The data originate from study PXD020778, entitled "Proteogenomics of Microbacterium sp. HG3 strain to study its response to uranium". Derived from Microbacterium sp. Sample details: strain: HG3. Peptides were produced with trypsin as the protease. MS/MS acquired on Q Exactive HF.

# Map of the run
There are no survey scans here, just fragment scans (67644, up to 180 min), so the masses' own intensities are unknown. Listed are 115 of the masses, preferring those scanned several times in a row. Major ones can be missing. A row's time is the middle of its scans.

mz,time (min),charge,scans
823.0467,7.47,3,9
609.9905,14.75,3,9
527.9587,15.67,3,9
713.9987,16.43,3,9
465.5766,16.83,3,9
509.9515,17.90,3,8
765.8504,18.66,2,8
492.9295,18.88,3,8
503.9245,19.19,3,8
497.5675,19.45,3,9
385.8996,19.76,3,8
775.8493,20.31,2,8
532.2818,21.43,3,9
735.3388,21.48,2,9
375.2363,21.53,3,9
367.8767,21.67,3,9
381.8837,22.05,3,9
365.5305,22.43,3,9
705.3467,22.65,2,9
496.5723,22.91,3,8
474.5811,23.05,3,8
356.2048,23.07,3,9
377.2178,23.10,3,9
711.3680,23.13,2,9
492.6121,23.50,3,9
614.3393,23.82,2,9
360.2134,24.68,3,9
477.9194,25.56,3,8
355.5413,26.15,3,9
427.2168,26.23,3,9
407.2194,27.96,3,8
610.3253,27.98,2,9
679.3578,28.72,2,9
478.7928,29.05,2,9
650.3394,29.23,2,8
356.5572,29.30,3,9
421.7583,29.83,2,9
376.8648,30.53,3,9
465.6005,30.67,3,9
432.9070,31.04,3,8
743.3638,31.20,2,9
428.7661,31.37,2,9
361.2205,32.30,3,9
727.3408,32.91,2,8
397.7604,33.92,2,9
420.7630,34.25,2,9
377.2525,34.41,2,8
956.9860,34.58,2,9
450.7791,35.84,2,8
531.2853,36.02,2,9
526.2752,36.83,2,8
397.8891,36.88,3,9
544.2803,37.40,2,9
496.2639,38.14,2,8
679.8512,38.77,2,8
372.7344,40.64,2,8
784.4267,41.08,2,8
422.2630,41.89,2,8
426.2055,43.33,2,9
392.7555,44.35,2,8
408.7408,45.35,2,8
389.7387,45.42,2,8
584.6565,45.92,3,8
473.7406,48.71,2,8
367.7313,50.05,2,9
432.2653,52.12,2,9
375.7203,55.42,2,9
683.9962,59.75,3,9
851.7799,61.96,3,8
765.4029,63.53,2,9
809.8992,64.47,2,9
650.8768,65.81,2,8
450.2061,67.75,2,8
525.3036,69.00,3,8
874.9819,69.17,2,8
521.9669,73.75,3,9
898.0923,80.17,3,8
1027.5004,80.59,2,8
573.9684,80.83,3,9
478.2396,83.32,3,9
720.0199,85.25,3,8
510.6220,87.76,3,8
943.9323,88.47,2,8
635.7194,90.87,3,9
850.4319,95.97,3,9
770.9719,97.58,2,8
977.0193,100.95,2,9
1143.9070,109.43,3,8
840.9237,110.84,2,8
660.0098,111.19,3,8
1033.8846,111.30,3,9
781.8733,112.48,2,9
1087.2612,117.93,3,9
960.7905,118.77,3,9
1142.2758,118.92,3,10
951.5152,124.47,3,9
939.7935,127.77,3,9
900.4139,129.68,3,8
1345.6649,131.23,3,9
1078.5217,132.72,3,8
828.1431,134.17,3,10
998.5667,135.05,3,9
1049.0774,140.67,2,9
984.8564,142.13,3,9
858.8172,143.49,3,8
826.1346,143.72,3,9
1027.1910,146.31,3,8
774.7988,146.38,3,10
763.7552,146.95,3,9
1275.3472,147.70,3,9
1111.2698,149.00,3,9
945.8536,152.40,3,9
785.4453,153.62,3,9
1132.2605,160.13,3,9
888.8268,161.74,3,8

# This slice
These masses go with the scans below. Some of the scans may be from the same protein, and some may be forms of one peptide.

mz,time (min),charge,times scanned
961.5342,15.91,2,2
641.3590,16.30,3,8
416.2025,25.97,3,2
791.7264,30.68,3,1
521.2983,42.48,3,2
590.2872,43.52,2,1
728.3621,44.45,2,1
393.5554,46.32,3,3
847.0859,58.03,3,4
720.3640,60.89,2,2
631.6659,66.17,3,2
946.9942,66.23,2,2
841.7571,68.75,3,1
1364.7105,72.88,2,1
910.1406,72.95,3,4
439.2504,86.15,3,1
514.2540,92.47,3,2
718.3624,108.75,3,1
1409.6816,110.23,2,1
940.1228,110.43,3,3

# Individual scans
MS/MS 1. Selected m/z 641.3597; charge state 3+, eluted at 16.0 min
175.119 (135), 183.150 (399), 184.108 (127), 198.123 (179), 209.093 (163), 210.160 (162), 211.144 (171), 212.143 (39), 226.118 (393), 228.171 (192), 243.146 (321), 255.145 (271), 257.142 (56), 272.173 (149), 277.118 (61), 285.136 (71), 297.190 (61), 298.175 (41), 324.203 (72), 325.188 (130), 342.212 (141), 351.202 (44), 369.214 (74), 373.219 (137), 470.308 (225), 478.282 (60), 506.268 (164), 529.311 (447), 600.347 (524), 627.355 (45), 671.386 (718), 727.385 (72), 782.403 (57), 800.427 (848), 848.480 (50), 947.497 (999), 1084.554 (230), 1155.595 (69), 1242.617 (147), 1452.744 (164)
Assignments: 175.119 = y1+ +R; 272.173 = y2+ +P; 373.219 = y3+ +T; 529.311 = y5+ +GV; 600.347 = y6+ +A; 671.386 = y7+ +A; 800.427 = y8+ +E; 947.497 = y9+ +F; 1084.554 = y10+ +H; 1155.595 = y11+ +A; 1242.617 = y12+ +S; 1452.744 = y14+ +PL; 228.171 = b2+ +KV; 342.212 = b3+ +N; 470.308 = b4+ +K; 255.145 = y2-NH3+; 210.160 = b2-H2O+; 211.144 = b2-NH3+; 324.203 = b3-H2O+; 325.188 = b3-NH3+; 243.146 = NK internal; 257.142 = HF-CO internal; 277.118 = FE internal; 285.136 = HF internal; 298.175 = PLS internal; 369.214 = PLSA internal
Leading candidate: KVNKPLSAHFEAAGVTPR (near certain)

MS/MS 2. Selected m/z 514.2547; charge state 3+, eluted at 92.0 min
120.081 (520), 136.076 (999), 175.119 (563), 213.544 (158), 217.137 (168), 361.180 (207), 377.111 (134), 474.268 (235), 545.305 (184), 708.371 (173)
Assignments: 175.119 = y1+ +R; 361.180 = y3+ +AD; 474.268 = y4+ +L; 545.305 = y5+ +A; 708.371 = y6+ +Y; 217.137 = a2+; 377.111 = TC(cam)D internal; 136.076 = Imm-Y
Leading candidate: LMTC(cam)DVLYALADR (very likely)

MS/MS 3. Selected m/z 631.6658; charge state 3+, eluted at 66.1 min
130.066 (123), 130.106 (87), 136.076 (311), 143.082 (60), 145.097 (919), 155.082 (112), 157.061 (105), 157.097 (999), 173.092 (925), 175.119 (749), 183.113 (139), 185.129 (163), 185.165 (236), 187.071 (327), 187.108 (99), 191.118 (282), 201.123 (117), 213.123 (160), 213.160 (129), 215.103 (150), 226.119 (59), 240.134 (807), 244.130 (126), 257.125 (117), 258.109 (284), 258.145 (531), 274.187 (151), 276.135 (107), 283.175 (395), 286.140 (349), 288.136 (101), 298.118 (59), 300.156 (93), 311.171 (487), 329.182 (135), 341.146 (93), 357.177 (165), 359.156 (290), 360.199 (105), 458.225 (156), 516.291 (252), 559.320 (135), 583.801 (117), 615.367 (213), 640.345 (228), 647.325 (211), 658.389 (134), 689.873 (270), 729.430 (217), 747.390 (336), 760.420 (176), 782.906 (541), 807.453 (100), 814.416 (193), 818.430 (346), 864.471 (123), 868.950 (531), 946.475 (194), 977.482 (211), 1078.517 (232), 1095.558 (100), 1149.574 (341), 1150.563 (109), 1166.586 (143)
Assignments: 175.119 = y1+ +R; 615.367 = y5+; 1095.558 = y9+; 1166.586 = y10+ +A; 583.801 = y10++; 640.345 = y11++ +I; 689.873 = y12++ +V; 747.390 = y13++ +D; 782.906 = y14++ +A; 818.430 = y15++ +A; 868.950 = y16++ +T; 157.097 = b2+ +GV; 258.145 = b3+ +T; 329.182 = b4+ +A; 1149.574 = b12+; 814.416 = y7-NH3+; 977.482 = y8-NH3+; 1078.517 = y9-NH3+; 240.134 = b3-H2O+; 311.171 = b4-H2O+; 143.082 = AA internal; 145.097 = TA-CO internal; 155.082 = TA-H2O internal; 173.092 = TA internal; 183.113 = VT-H2O internal; 185.129 = IA internal; 185.165 = VI-CO internal; 187.071 = AD internal; 187.108 = DV-CO internal; 201.123 = VT internal; 213.160 = VI internal; 215.103 = DV internal; 226.119 = TAA-H2O internal; 244.130 = TAA internal; 258.109 = AAD internal; 286.140 = ADV internal; 357.177 = AADV internal; 359.156 = TAAD internal; 136.076 = Imm-Y
Leading candidate: GVTAADVIATYSEGNLRR (near certain)

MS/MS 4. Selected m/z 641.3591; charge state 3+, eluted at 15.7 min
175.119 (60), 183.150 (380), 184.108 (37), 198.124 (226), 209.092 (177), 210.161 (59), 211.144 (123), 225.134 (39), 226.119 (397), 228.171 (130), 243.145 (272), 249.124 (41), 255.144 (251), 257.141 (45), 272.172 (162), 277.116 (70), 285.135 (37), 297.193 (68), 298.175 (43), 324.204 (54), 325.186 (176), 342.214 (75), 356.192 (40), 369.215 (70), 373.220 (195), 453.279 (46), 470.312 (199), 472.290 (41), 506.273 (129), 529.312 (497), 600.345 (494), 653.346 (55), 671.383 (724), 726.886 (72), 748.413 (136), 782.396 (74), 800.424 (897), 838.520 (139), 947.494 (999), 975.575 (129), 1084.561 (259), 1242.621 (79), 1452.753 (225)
The same precursor as scan 1 and at about the same time. Shared peaks include scan 1's y5+, y6+, y7+, y8+, y9+, y10+, y12+ and y14+.
Assignments: 175.119 = y1+ +R; 272.172 = y2+ +P; 373.220 = y3+ +T; 472.290 = y4+ +V; 529.312 = y5+ +G; 600.345 = y6+ +A; 671.383 = y7+ +A; 800.424 = y8+ +E; 947.494 = y9+ +F; 1084.561 = y10+ +H; 1242.621 = y12+ +SA; 1452.753 = y14+ +PL; 726.886 = y14++; 228.171 = b2+ +KV; 342.214 = b3+ +N; 470.312 = b4+ +K; 838.520 = b8+; 975.575 = b9+ +H; 255.144 = y2-NH3+; 356.192 = y3-NH3+; 210.161 = b2-H2O+; 211.144 = b2-NH3+; 324.204 = b3-H2O+; 325.186 = b3-NH3+; 453.279 = b4-NH3+; 653.346 = b12-NH3++; 243.145 = NK internal; 249.124 = FE-CO internal; 257.141 = HF-CO internal; 277.116 = FE internal; 285.135 = HF internal; 298.175 = PLS internal; 369.215 = PLSA internal; 506.273 = PLSAH internal
Leading candidate: KVNKPLSAHFEAAGVTPR (near certain)

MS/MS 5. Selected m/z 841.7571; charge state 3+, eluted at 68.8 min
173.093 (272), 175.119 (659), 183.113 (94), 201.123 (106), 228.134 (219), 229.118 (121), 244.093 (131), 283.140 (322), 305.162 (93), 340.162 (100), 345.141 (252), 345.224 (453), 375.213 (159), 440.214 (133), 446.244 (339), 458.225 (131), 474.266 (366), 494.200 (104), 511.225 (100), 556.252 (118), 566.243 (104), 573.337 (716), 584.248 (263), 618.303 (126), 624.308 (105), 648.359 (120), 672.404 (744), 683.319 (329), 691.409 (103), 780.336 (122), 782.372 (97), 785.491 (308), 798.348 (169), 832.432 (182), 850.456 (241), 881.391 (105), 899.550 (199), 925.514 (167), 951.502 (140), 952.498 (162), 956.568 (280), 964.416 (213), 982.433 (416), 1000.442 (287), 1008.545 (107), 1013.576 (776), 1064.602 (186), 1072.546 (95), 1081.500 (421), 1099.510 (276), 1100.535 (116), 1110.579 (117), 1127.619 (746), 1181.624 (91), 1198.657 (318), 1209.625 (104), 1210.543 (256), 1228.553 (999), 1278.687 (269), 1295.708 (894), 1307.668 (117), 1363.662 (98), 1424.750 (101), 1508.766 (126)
Assignments: 175.119 = y1+ +R; 345.224 = y3+ +GL; 474.266 = y4+ +E; 573.337 = y5+ +V; 672.404 = y6+ +V; 785.491 = y7+ +L; 1013.576 = y10+ +GGN; 1127.619 = y11+ +N; 1198.657 = y12+ +A; 1295.708 = y13+ +P; 648.359 = y13++; 1424.750 = y14+ +E; 584.248 = b5+; 683.319 = b6+ +V; 798.348 = b7+ +D; 1000.442 = b9+ +TT; 1099.510 = b10+ +V; 1228.553 = b11+ +E; 1181.624 = y12-NH3+; 1278.687 = y13-NH3+; 566.243 = b5-H2O+; 780.336 = b7-H2O+; 881.391 = b8-H2O+; 982.433 = b9-H2O+; 1081.500 = b10-H2O+; 1210.543 = b11-H2O+; 556.252 = a5+; 183.113 = TV-H2O internal; 201.123 = TV internal; 228.134 = NL internal; 229.118 = VE internal; 283.140 = PAN internal; 340.162 = PANG internal; 511.225 = PANGGN internal
Leading candidate: ESVMHVDTTVEPANGGNLVVEGLR (near certain)
Probably mixed in: TAGDLVEATSDTGSFM(ox)SFSSTLKR [z=3] - 173.093 = b2+; 345.141 = b4+; 458.225 = b5+; 691.409 = y6+; 925.514 = y8+; 1072.546 = y9+; 1363.662 = y12+

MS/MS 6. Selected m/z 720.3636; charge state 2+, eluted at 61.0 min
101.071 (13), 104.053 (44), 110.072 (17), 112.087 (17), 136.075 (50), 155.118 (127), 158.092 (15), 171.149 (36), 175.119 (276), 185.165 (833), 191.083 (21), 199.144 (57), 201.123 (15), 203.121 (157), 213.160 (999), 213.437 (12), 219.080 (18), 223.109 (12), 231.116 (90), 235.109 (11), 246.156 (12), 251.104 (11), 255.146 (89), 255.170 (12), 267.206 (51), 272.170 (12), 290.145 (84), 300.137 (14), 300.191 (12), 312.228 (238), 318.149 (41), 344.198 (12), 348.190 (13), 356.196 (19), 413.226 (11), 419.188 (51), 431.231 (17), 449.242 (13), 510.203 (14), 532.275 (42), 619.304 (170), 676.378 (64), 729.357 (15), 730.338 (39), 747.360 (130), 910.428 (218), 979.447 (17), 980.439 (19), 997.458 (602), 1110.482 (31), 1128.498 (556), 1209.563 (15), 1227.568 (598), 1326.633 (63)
Assignments: 175.119 = y1+ +R; 290.145 = y2+ +D; 419.188 = y3+ +E; 532.275 = y4+ +L; 619.304 = y5+ +S; 747.360 = y6+ +Q; 910.428 = y7+ +Y; 997.458 = y8+ +S; 1128.498 = y9+ +M; 1227.568 = y10+ +V; 1326.633 = y11+ +V; 213.160 = b2+ +IV; 312.228 = b3+ +V; 158.092 = y1-NH3+; 729.357 = y6-H2O+; 730.338 = y6-NH3+; 979.447 = y8-H2O+; 980.439 = y8-NH3+; 1110.482 = y9-H2O+; 1209.563 = y10-H2O+; 185.165 = a2+; 171.149 = VV-CO internal; 191.083 = MS-CO internal; 199.144 = VV internal; 201.123 = SL internal; 203.121 = VM-CO internal; 219.080 = MS internal; 223.109 = SY-CO internal; 231.116 = VM internal; 251.104 = SY internal; 300.137 = VMS-H2O internal; 318.149 = VMS internal; 510.203 = MSYQ internal; 101.071 = Imm-Q; 104.053 = Imm-M; 112.087 = Imm-R-NH3; 136.075 = Imm-Y
Leading candidate: IVVMSYQSLEDR (near certain)

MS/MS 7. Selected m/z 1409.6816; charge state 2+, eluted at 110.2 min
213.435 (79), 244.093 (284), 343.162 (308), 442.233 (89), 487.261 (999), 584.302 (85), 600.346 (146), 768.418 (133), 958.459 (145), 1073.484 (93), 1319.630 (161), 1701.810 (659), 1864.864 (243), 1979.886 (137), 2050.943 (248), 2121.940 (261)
Assignments: 487.261 = y5+; 600.346 = y6+ +I; 958.459 = y9+ +QDD; 1073.484 = y10+ +D; 1319.630 = y12+ +FV; 1701.810 = y16+; 1864.864 = y17+ +Y; 1979.886 = y18+ +D; 2050.943 = y19+ +A; 2121.940 = y20+ +A; 244.093 = b2+ +DQ; 343.162 = b3+ +V; 442.233 = b4+ +V; 584.302 = b6+ +AA; 768.418 = b8+ +LA
Leading candidate: DQVVAALAADYPDAVFVDQDDIPGTGR (near certain)

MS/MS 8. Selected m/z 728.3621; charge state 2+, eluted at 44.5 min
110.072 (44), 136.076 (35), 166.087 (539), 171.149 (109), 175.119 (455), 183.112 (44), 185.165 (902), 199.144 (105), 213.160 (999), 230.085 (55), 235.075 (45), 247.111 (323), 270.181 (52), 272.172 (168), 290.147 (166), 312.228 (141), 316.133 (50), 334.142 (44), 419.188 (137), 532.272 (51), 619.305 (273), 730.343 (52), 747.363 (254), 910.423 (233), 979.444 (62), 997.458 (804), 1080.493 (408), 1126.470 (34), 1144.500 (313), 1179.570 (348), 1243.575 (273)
Compared with scan 6, the neutral mass is about 16.00 Da heavier. Recurring here: that scan's y1+, y2+, y3+, y4+, y5+, y6+, y7+ and y8+. Moved by the same mass: scan 6's y9+ to 1144.500.
Assignments: 175.119 = y1+ +R; 290.147 = y2+ +D; 419.188 = y3+ +E; 532.272 = y4+ +L; 619.305 = y5+ +S; 747.363 = y6+ +Q; 910.423 = y7+ +Y; 997.458 = y8+ +S; 1144.500 = y9+ +M(ox); 213.160 = b2+ +IV; 312.228 = b3+ +V; 730.343 = y6-NH3+; 979.444 = y8-H2O+; 1080.493 = y9-CH4SO+; 1179.570 = y10-CH4SO+; 185.165 = a2+; 171.149 = VV-CO internal; 199.144 = VV internal; 235.075 = M(ox)S internal; 247.111 = VM(ox) internal; 316.133 = VM(ox)S-H2O internal; 334.142 = VM(ox)S internal; 136.076 = Imm-Y
Leading candidate: IVVM(ox)SYQSLEDR (near certain)

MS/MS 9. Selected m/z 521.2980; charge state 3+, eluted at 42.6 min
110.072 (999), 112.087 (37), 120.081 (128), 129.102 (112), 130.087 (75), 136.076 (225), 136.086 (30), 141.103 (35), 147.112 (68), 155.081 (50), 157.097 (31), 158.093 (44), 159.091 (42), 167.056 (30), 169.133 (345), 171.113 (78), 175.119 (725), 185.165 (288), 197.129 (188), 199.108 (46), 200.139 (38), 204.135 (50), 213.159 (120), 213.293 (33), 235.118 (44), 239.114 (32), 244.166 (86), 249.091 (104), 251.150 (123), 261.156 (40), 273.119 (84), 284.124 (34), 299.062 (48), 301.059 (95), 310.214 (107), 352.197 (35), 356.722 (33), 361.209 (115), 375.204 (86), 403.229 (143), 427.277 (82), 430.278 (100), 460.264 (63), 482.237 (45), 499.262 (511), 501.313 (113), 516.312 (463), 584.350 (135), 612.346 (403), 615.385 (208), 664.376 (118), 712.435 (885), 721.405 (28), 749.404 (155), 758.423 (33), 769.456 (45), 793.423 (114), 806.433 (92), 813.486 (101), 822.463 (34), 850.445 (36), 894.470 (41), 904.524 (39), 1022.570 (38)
Assignments: 175.119 = y1+ +R; 403.229 = y3+ +LD; 516.312 = y4+ +L; 615.385 = y5+ +V; 712.435 = y6+ +P; 356.722 = y6++; 813.486 = y7+ +T; 499.262 = b4+; 612.346 = b5+ +I; 749.404 = b6+ +H; 375.204 = b6++; 850.445 = b7+ +T; 158.093 = y1-NH3+; 273.119 = y2-NH3+; 482.237 = b4-NH3+; 200.139 = a2+; 584.350 = a5+; 721.405 = a6+; 169.133 = PV-CO internal; 171.113 = TP-CO internal; 185.165 = VL-CO internal; 197.129 = PV internal; 199.108 = TP internal; 213.159 = VL internal; 239.114 = HT internal; 251.150 = IH internal; 310.214 = PVL internal; 352.197 = IHT internal; 110.072 = Imm-H; 112.087 = Imm-R-NH3
Leading candidate: NLRDIHTPVLLDR (near certain)

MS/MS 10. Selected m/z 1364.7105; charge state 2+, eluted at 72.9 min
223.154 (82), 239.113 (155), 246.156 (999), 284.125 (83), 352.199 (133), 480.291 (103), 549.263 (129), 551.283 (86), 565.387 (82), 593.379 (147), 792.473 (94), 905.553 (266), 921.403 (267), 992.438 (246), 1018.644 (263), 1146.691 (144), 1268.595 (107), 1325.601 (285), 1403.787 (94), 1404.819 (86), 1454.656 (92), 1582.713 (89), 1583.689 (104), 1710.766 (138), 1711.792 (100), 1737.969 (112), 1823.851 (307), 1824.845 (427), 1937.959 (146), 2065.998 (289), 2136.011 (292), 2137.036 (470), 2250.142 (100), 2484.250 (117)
Assignments: 246.156 = y2+ +AR; 549.263 = y5+ +TSD; 921.403 = y8+ +GWE; 992.438 = y9+ +A; 1268.595 = y11+ +YI; 1325.601 = y12+ +G; 1454.656 = y13+ +E; 1582.713 = y14+ +Q; 1710.766 = y15+ +Q; 1823.851 = y16+ +L; 2136.011 = y19+ +AQI; 480.291 = b4+; 593.379 = b5+ +I; 792.473 = b7+ +AQ; 905.553 = b8+ +I; 1018.644 = b9+ +L; 1146.691 = b10+ +Q; 1403.787 = b12+ +QE; 239.113 = TH internal; 352.199 = THI internal; 1824.845 = y16+ isotope
Leading candidate: LKTHIAQILQQEGYIAGWETSDAR (near certain)

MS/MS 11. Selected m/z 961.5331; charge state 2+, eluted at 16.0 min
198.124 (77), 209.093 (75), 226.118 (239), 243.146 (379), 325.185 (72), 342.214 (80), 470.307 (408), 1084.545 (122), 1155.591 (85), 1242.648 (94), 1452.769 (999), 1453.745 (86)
Same neutral mass as scan 4, at another charge and at about the same time. Recurring here: that scan's b3+, b4+, y10+ and y14+.
Assignments: 1084.545 = y10+; 1155.591 = y11+ +A; 1452.769 = y14+ +PLS; 342.214 = b3+ +KVN; 470.307 = b4+ +K; 325.185 = b3-NH3+; 243.146 = NK internal
Leading candidate: KVNKPLSAHFEAAGVTPR (toss-up)

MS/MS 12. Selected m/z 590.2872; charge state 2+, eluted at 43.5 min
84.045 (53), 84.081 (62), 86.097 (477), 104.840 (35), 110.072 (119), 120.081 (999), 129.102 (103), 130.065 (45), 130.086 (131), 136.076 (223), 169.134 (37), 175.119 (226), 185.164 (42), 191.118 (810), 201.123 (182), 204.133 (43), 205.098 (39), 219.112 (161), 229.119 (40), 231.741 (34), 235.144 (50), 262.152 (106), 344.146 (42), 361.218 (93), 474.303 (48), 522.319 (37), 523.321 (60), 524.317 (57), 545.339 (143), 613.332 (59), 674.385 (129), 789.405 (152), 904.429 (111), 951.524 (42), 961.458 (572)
Assignments: 175.119 = y1+ +R; 262.152 = y2+ +S; 361.218 = y3+ +V; 474.303 = y4+ +L; 545.339 = y5+ +A; 674.385 = y6+ +E; 789.405 = y7+ +D; 904.429 = y8+ +D; 961.458 = y9+ +G; 219.112 = b2+ +AF; 191.118 = a2+; 205.098 = FG internal; 84.045 = Imm-E-H2O; 86.097 = Imm-L/I; 120.081 = Imm-F
Leading candidate: AFGDDEALVSR (near certain)

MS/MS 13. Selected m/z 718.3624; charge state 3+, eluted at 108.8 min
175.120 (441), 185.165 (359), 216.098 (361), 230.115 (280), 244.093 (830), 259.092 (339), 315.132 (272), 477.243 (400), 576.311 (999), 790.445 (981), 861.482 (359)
Assignments: 175.120 = y1+ +R; 477.243 = y4+ +SQS; 576.311 = y5+ +V; 790.445 = y7+ +TI; 861.482 = y8+ +A; 244.093 = b2+ +NE; 315.132 = b3+ +A; 216.098 = a2+; 230.115 = AAS internal; 259.092 = EE internal
Leading candidate: NEAASTFTLEEVATIVSQSR (very likely)

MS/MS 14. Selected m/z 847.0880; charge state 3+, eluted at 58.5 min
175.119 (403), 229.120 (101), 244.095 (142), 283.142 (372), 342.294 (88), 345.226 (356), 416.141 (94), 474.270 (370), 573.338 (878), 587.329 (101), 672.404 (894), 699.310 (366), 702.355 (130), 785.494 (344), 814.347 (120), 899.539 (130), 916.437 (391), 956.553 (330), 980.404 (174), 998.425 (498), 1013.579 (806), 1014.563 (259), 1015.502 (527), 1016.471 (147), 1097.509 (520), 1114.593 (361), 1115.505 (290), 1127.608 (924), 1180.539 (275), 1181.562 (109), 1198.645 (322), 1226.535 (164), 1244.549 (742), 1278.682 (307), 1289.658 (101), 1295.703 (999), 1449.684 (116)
Compared with scan 5, this peptide measures about 15.99 Da heavier. Recurring here: that scan's y4+, y5+, y6+, y7+, y10+, y11+, y12+ and y13+. Moved by the same mass: that scan's b6+ to 699.310, b7+ to 814.347, b10+ to 1115.505, b11+ to 1244.549.
Assignments: 175.119 = y1+ +R; 345.226 = y3+ +GL; 474.270 = y4+ +E; 573.338 = y5+ +V; 672.404 = y6+ +V; 785.494 = y7+ +L; 899.539 = y8+ +N; 956.553 = y9+ +G; 1013.579 = y10+ +G; 1127.608 = y11+ +N; 1198.645 = y12+ +A; 1295.703 = y13+ +P; 699.310 = b6+; 814.347 = b7+ +D; 1115.505 = b10+ +TTV; 1244.549 = b11+ +E; 229.120 = y4-NH3++; 1278.682 = y13-NH3+; 998.425 = b9-H2O+; 1097.509 = b10-H2O+; 1226.535 = b11-H2O+; 283.142 = PAN internal
Leading candidate: ESVM(ox)HVDTTVEPANGGNLVVEGLR (near certain)
Probably mixed in: NEGDYVVDVDNVAGAR [z=2] - 244.095 = b2+; 416.141 = b4+; 587.329 = y6+; 702.355 = y7+; 1114.593 = y11+

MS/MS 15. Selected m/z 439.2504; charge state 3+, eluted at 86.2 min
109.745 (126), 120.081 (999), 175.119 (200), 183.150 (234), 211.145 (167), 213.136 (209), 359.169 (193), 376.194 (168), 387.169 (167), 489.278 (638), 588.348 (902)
Assignments: 175.119 = y1+ +R; 376.194 = y3+ +SN; 489.278 = y4+ +L; 588.348 = y5+ +V; 359.169 = y3-NH3+; 387.169 = b4-H2O+; 183.150 = LP-CO internal; 211.145 = LP internal; 120.081 = Imm-F
Leading candidate: EAGFLPIVLSNR (very likely)

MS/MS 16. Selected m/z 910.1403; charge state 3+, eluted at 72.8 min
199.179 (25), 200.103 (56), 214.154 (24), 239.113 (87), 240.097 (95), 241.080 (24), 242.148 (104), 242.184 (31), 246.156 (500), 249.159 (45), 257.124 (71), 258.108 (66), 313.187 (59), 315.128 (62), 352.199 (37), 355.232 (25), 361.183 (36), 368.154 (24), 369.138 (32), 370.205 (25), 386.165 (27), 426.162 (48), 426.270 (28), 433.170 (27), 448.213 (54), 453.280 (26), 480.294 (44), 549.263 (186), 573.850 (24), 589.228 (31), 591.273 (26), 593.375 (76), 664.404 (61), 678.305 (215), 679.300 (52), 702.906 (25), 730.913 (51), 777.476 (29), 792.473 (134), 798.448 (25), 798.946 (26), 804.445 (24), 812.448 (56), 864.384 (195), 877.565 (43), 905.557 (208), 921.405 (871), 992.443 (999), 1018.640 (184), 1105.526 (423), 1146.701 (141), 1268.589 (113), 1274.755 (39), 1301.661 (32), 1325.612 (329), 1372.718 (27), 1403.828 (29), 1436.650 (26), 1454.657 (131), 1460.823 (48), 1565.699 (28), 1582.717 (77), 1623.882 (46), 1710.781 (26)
Same neutral mass as scan 10, in a different charge state and at about the same time. The peaks in common include that scan's y5+, y8+, y9+, y11+, y12+, y13+, y14+ and y15+.
Assignments: 246.156 = y2+ +AR; 361.183 = y3+ +D; 448.213 = y4+ +S; 549.263 = y5+ +T; 678.305 = y6+ +E; 864.384 = y7+ +W; 921.405 = y8+ +G; 992.443 = y9+ +A; 1105.526 = y10+ +I; 1268.589 = y11+ +Y; 1325.612 = y12+ +G; 1454.657 = y13+ +E; 1582.717 = y14+ +Q; 1710.781 = y15+ +Q; 242.184 = b2+ +LK; 480.294 = b4+ +TH; 593.375 = b5+ +I; 792.473 = b7+ +AQ; 905.557 = b8+ +I; 453.280 = b8++; 1018.640 = b9+ +L; 1146.701 = b10+ +Q; 573.850 = b10++; 1274.755 = b11+ +Q; 1460.823 = b13+ +EG; 730.913 = b13++; 1623.882 = b14+ +Y; 812.448 = b14++; 1436.650 = y13-H2O+; 1565.699 = y14-NH3+; 877.565 = a8+; 200.103 = AQ internal; 214.154 = QI-CO internal; 239.113 = TH internal; 240.097 = QE-H2O internal; 242.148 = QI internal; 257.124 = QQ internal; 258.108 = QE internal; 313.187 = IAQ internal; 315.128 = QEG internal; 352.199 = THI internal; 355.232 = QIL internal; 368.154 = QQE-H2O internal; 370.205 = LQQ internal; 386.165 = QQE internal; 426.270 = IAQI internal
Leading candidate: LKTHIAQILQQEGYIAGWETSDAR (near certain)

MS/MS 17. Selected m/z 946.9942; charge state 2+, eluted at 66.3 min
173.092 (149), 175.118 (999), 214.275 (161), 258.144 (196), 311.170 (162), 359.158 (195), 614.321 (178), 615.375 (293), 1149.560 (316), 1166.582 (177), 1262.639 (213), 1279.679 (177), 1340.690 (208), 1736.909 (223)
The same neutral mass as scan 3, in a different charge state and at about the same time. Recurring here: scan 3's b3+, b12+, y1+, y5+ and y10+.
Assignments: 175.118 = y1+ +R; 615.375 = y5+; 1166.582 = y10+; 1279.679 = y11+ +I; 1736.909 = y16+; 258.144 = b3+ +GVT; 614.321 = b7+; 1149.560 = b12+; 1262.639 = y11-NH3+; 311.170 = b4-H2O+; 173.092 = TA internal; 359.158 = TAAD internal
Leading candidate: GVTAADVIATYSEGNLRR (very likely)

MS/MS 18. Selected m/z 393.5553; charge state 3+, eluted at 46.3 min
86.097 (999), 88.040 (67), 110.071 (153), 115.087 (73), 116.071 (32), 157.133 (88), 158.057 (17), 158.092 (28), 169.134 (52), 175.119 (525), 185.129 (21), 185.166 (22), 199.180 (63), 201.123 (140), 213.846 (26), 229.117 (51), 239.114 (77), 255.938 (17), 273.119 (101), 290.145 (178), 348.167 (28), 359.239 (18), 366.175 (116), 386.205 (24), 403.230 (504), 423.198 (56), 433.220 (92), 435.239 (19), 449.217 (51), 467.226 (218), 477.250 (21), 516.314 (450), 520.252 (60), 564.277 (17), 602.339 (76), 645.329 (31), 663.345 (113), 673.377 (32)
Compared with scan 9, this peptide measures about 383.23 Da lighter. The peaks in common include that scan's y1+, y3+ and y4+. Moved by the same mass: scan 9's b5+ to 229.117 (b2+ here), b6+ to 366.175 (b3+ here), b7+ to 467.226 (b4+ here).
Assignments: 175.119 = y1+ +R; 290.145 = y2+ +D; 403.230 = y3+ +L; 516.314 = y4+ +L; 229.117 = b2+ +DI; 366.175 = b3+ +H; 467.226 = b4+ +T; 564.277 = b5+ +P; 663.345 = b6+ +V; 158.092 = y1-NH3+; 273.119 = y2-NH3+; 386.205 = y3-NH3+; 348.167 = b3-H2O+; 449.217 = b4-H2O+; 645.329 = b6-H2O+; 88.040 = a1+; 201.123 = a2+; 239.114 = HT internal; 86.097 = Imm-L/I; 110.071 = Imm-H
Leading candidate: DIHTPVLLDR (near certain)

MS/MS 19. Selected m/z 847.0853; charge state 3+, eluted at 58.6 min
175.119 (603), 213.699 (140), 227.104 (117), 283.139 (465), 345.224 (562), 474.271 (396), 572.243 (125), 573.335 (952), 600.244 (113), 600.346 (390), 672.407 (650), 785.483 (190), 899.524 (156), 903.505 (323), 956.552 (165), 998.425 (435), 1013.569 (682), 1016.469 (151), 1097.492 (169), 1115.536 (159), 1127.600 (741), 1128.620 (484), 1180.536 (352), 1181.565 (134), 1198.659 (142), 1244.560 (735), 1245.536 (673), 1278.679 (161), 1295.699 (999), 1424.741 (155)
The same precursor as scan 14 and at about the same time. Recurring here: scan 14's y6+, y7+, y8+, y9+, y10+, y11+, y12+ and y13+.
Assignments: 175.119 = y1+ +R; 345.224 = y3+ +GL; 474.271 = y4+ +E; 573.335 = y5+ +V; 672.407 = y6+ +V; 785.483 = y7+ +L; 899.524 = y8+ +N; 956.552 = y9+ +G; 1013.569 = y10+ +G; 1127.600 = y11+ +N; 1198.659 = y12+ +A; 1295.699 = y13+ +P; 1424.741 = y14+ +E; 600.244 = b5+; 1244.560 = b11+; 1278.679 = y13-NH3+; 998.425 = b9-H2O+; 1097.492 = b10-H2O+; 227.104 = EP internal; 283.139 = PAN internal
Leading candidate: ESVM(ox)HVDTTVEPANGGNLVVEGLR (near certain)

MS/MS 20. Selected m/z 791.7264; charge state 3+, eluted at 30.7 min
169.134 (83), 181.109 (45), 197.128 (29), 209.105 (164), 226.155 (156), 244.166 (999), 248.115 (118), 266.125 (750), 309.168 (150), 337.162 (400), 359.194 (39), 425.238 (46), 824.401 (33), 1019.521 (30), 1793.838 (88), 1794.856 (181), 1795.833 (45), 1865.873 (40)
Assignments: 244.166 = y2+ +PK; 359.194 = y3+ +D; 266.125 = b3+ +AGH; 337.162 = b4+ +A; 226.155 = y2-H2O+; 248.115 = b3-H2O+; 309.168 = a4+; 169.134 = PV-CO internal; 181.109 = HA-CO internal; 197.128 = PV internal; 209.105 = HA internal; 425.238 = PVID internal
Leading candidate: AGHAPATRPADDLSAC(cam)NPVIDPK (toss-up)

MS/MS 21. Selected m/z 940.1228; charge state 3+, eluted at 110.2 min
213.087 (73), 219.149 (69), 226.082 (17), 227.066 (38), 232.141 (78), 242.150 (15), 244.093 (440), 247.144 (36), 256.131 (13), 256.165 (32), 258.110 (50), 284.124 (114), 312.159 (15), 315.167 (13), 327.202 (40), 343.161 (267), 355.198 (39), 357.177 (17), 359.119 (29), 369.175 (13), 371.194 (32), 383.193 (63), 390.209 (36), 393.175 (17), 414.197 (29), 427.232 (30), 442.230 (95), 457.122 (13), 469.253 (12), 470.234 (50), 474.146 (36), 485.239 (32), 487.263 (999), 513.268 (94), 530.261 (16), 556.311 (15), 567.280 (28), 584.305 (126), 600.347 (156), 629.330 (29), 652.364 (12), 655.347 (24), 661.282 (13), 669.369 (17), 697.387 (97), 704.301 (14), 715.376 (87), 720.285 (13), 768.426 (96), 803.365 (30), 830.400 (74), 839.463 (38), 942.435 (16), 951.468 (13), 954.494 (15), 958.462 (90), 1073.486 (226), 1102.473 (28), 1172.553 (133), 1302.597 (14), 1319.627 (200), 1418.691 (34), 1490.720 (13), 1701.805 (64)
The same neutral mass as scan 7, at another charge and at about the same time. Recurring here: that scan's b6+, b8+, y5+, y6+, y9+, y10+, y12+ and y16+.
Assignments: 232.141 = y2+ +GR; 390.209 = y4+ +GT; 487.263 = y5+ +P; 600.347 = y6+ +I; 715.376 = y7+ +D; 830.400 = y8+ +D; 958.462 = y9+ +Q; 1073.486 = y10+ +D; 1172.553 = y11+ +V; 1319.627 = y12+ +F; 1418.691 = y13+ +V; 1701.805 = y16+ +PDA; 244.093 = b2+ +DQ; 343.161 = b3+ +V; 442.230 = b4+ +V; 513.268 = b5+ +A; 584.305 = b6+ +A; 697.387 = b7+ +L; 768.426 = b8+ +A; 839.463 = b9+ +A; 954.494 = b10+ +D; 469.253 = y5-H2O+; 470.234 = y5-NH3+; 1302.597 = y12-NH3+; 226.082 = b2-H2O+; 227.066 = b2-NH3+; 567.280 = b6-NH3+; 315.167 = a3+; 556.311 = a6+; 213.087 = PD internal; 219.149 = VF-CO internal; 242.150 = VAA internal; 247.144 = VF internal; 256.131 = PGT internal; 256.165 = AAL internal; 258.110 = AAD internal; 284.124 = PDA internal; 327.202 = QVV internal; 359.119 = DQD internal; 371.194 = LAAD internal; 383.193 = PDAV internal; 474.146 = DQDD internal; 530.261 = PDAVF internal; 629.330 = PDAVFV internal
Leading candidate: DQVVAALAADYPDAVFVDQDDIPGTGR (near certain)

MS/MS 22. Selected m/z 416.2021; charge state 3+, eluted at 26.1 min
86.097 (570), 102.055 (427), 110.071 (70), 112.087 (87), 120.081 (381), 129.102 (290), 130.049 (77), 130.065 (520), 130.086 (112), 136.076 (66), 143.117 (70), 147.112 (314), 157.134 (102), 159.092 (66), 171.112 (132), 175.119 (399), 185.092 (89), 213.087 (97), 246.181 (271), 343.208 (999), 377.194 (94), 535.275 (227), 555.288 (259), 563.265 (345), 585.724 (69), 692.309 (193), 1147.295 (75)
Assignments: 175.119 = y1+ +R; 343.208 = y3+ +PA; 555.288 = y5+ +PD; 377.194 = b3+ +RYG; 563.265 = b4+ +W; 692.309 = b5+ +E; 535.275 = a4+; 102.055 = Imm-E; 112.087 = Imm-R-NH3; 136.076 = Imm-Y; 159.092 = Imm-W
Leading candidate: RYGWEPDPAR (near certain)

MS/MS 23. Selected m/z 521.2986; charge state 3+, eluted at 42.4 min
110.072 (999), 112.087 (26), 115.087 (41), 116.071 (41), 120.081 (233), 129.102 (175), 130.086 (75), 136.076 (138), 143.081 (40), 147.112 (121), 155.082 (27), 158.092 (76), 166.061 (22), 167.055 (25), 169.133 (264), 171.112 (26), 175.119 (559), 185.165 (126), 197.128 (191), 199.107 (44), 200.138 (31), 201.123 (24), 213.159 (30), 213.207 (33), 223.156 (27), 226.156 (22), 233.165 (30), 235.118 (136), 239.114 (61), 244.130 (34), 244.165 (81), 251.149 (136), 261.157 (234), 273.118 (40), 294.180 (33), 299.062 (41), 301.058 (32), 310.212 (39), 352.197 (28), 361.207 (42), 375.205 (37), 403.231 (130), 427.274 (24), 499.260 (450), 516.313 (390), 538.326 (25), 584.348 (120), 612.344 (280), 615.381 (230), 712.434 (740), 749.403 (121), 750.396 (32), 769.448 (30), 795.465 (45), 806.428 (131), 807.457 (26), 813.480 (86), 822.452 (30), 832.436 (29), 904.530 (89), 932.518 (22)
The same precursor as scan 9 and at about the same time. The peaks in common include that scan's b6+, b6++, y1+, y3+, y4+, y5+, y6+ and y7+.
Assignments: 175.119 = y1+ +R; 403.231 = y3+ +LD; 516.313 = y4+ +L; 615.381 = y5+ +V; 712.434 = y6+ +P; 813.480 = y7+ +T; 499.260 = b4+; 612.344 = b5+ +I; 749.403 = b6+ +H; 375.205 = b6++; 158.092 = y1-NH3+; 273.118 = y2-NH3+; 795.465 = y7-H2O+; 832.436 = b7-H2O+; 200.138 = a2+; 584.348 = a5+; 169.133 = PV-CO internal; 171.112 = TP-CO internal; 185.165 = VL-CO internal; 197.128 = PV internal; 199.107 = TP internal; 213.159 = VL internal; 223.156 = IH-CO internal; 239.114 = HT internal; 251.149 = IH internal; 310.212 = PVL internal; 352.197 = IHT internal; 538.326 = PVLLD internal; 110.072 = Imm-H; 112.087 = Imm-R-NH3
Leading candidate: NLRDIHTPVLLDR (near certain)

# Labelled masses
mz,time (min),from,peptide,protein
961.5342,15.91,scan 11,KVNKPLSAHFEAAGVTPR (uncertain),-
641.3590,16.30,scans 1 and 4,KVNKPLSAHFEAAGVTPR,-
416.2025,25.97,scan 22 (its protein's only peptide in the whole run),RYGWEPDPAR,Aminotransferase class I/II-fold pyridoxal phosphate-dependent enzyme (A0ACD4BAS5) (rests on one peptide)
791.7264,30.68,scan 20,AGHAPATRPADDLSAC(cam)NPVIDPK (uncertain),-
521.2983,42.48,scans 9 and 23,NLRDIHTPVLLDR,rsmH
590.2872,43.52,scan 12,AFGDDEALVSR,Glycoside hydrolase family 3 N-terminal domain-containing protein (A0AAJ6AS33)
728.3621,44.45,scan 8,IVVM(ox)SYQSLEDR,rsmH
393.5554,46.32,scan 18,DIHTPVLLDR,rsmH
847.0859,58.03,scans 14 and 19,ESVM(ox)HVDTTVEPANGGNLVVEGLR,-
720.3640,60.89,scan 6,IVVMSYQSLEDR,rsmH
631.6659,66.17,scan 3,GVTAADVIATYSEGNLRR,rsmH
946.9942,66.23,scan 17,GVTAADVIATYSEGNLRR,rsmH
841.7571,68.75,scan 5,ESVMHVDTTVEPANGGNLVVEGLR,-
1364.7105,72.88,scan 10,LKTHIAQILQQEGYIAGWETSDAR,rpsH
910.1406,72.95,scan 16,LKTHIAQILQQEGYIAGWETSDAR,rpsH
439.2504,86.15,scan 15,EAGFLPIVLSNR,-
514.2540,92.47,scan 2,LMTC(cam)DVLYALADR,Beta-lactamase family protein (A0AAD3X2K9)
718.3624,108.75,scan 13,NEAASTFTLEEVATIVSQSR,-
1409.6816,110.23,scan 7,DQVVAALAADYPDAVFVDQDDIPGTGR,-
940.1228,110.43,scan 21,DQVVAALAADYPDAVFVDQDDIPGTGR,-

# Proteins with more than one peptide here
- Scans 3, 6, 8, 9, 17, 18 and 23: 4 peptides of 16S rRNA (Cytosine(1402)-N(4))-methyltransferase RsmH (rsmH, A0ACD4BA88, Microbacterium maritypicum). These scans cover residues 2-14, 132-149 and 236-247 of its 312 residues.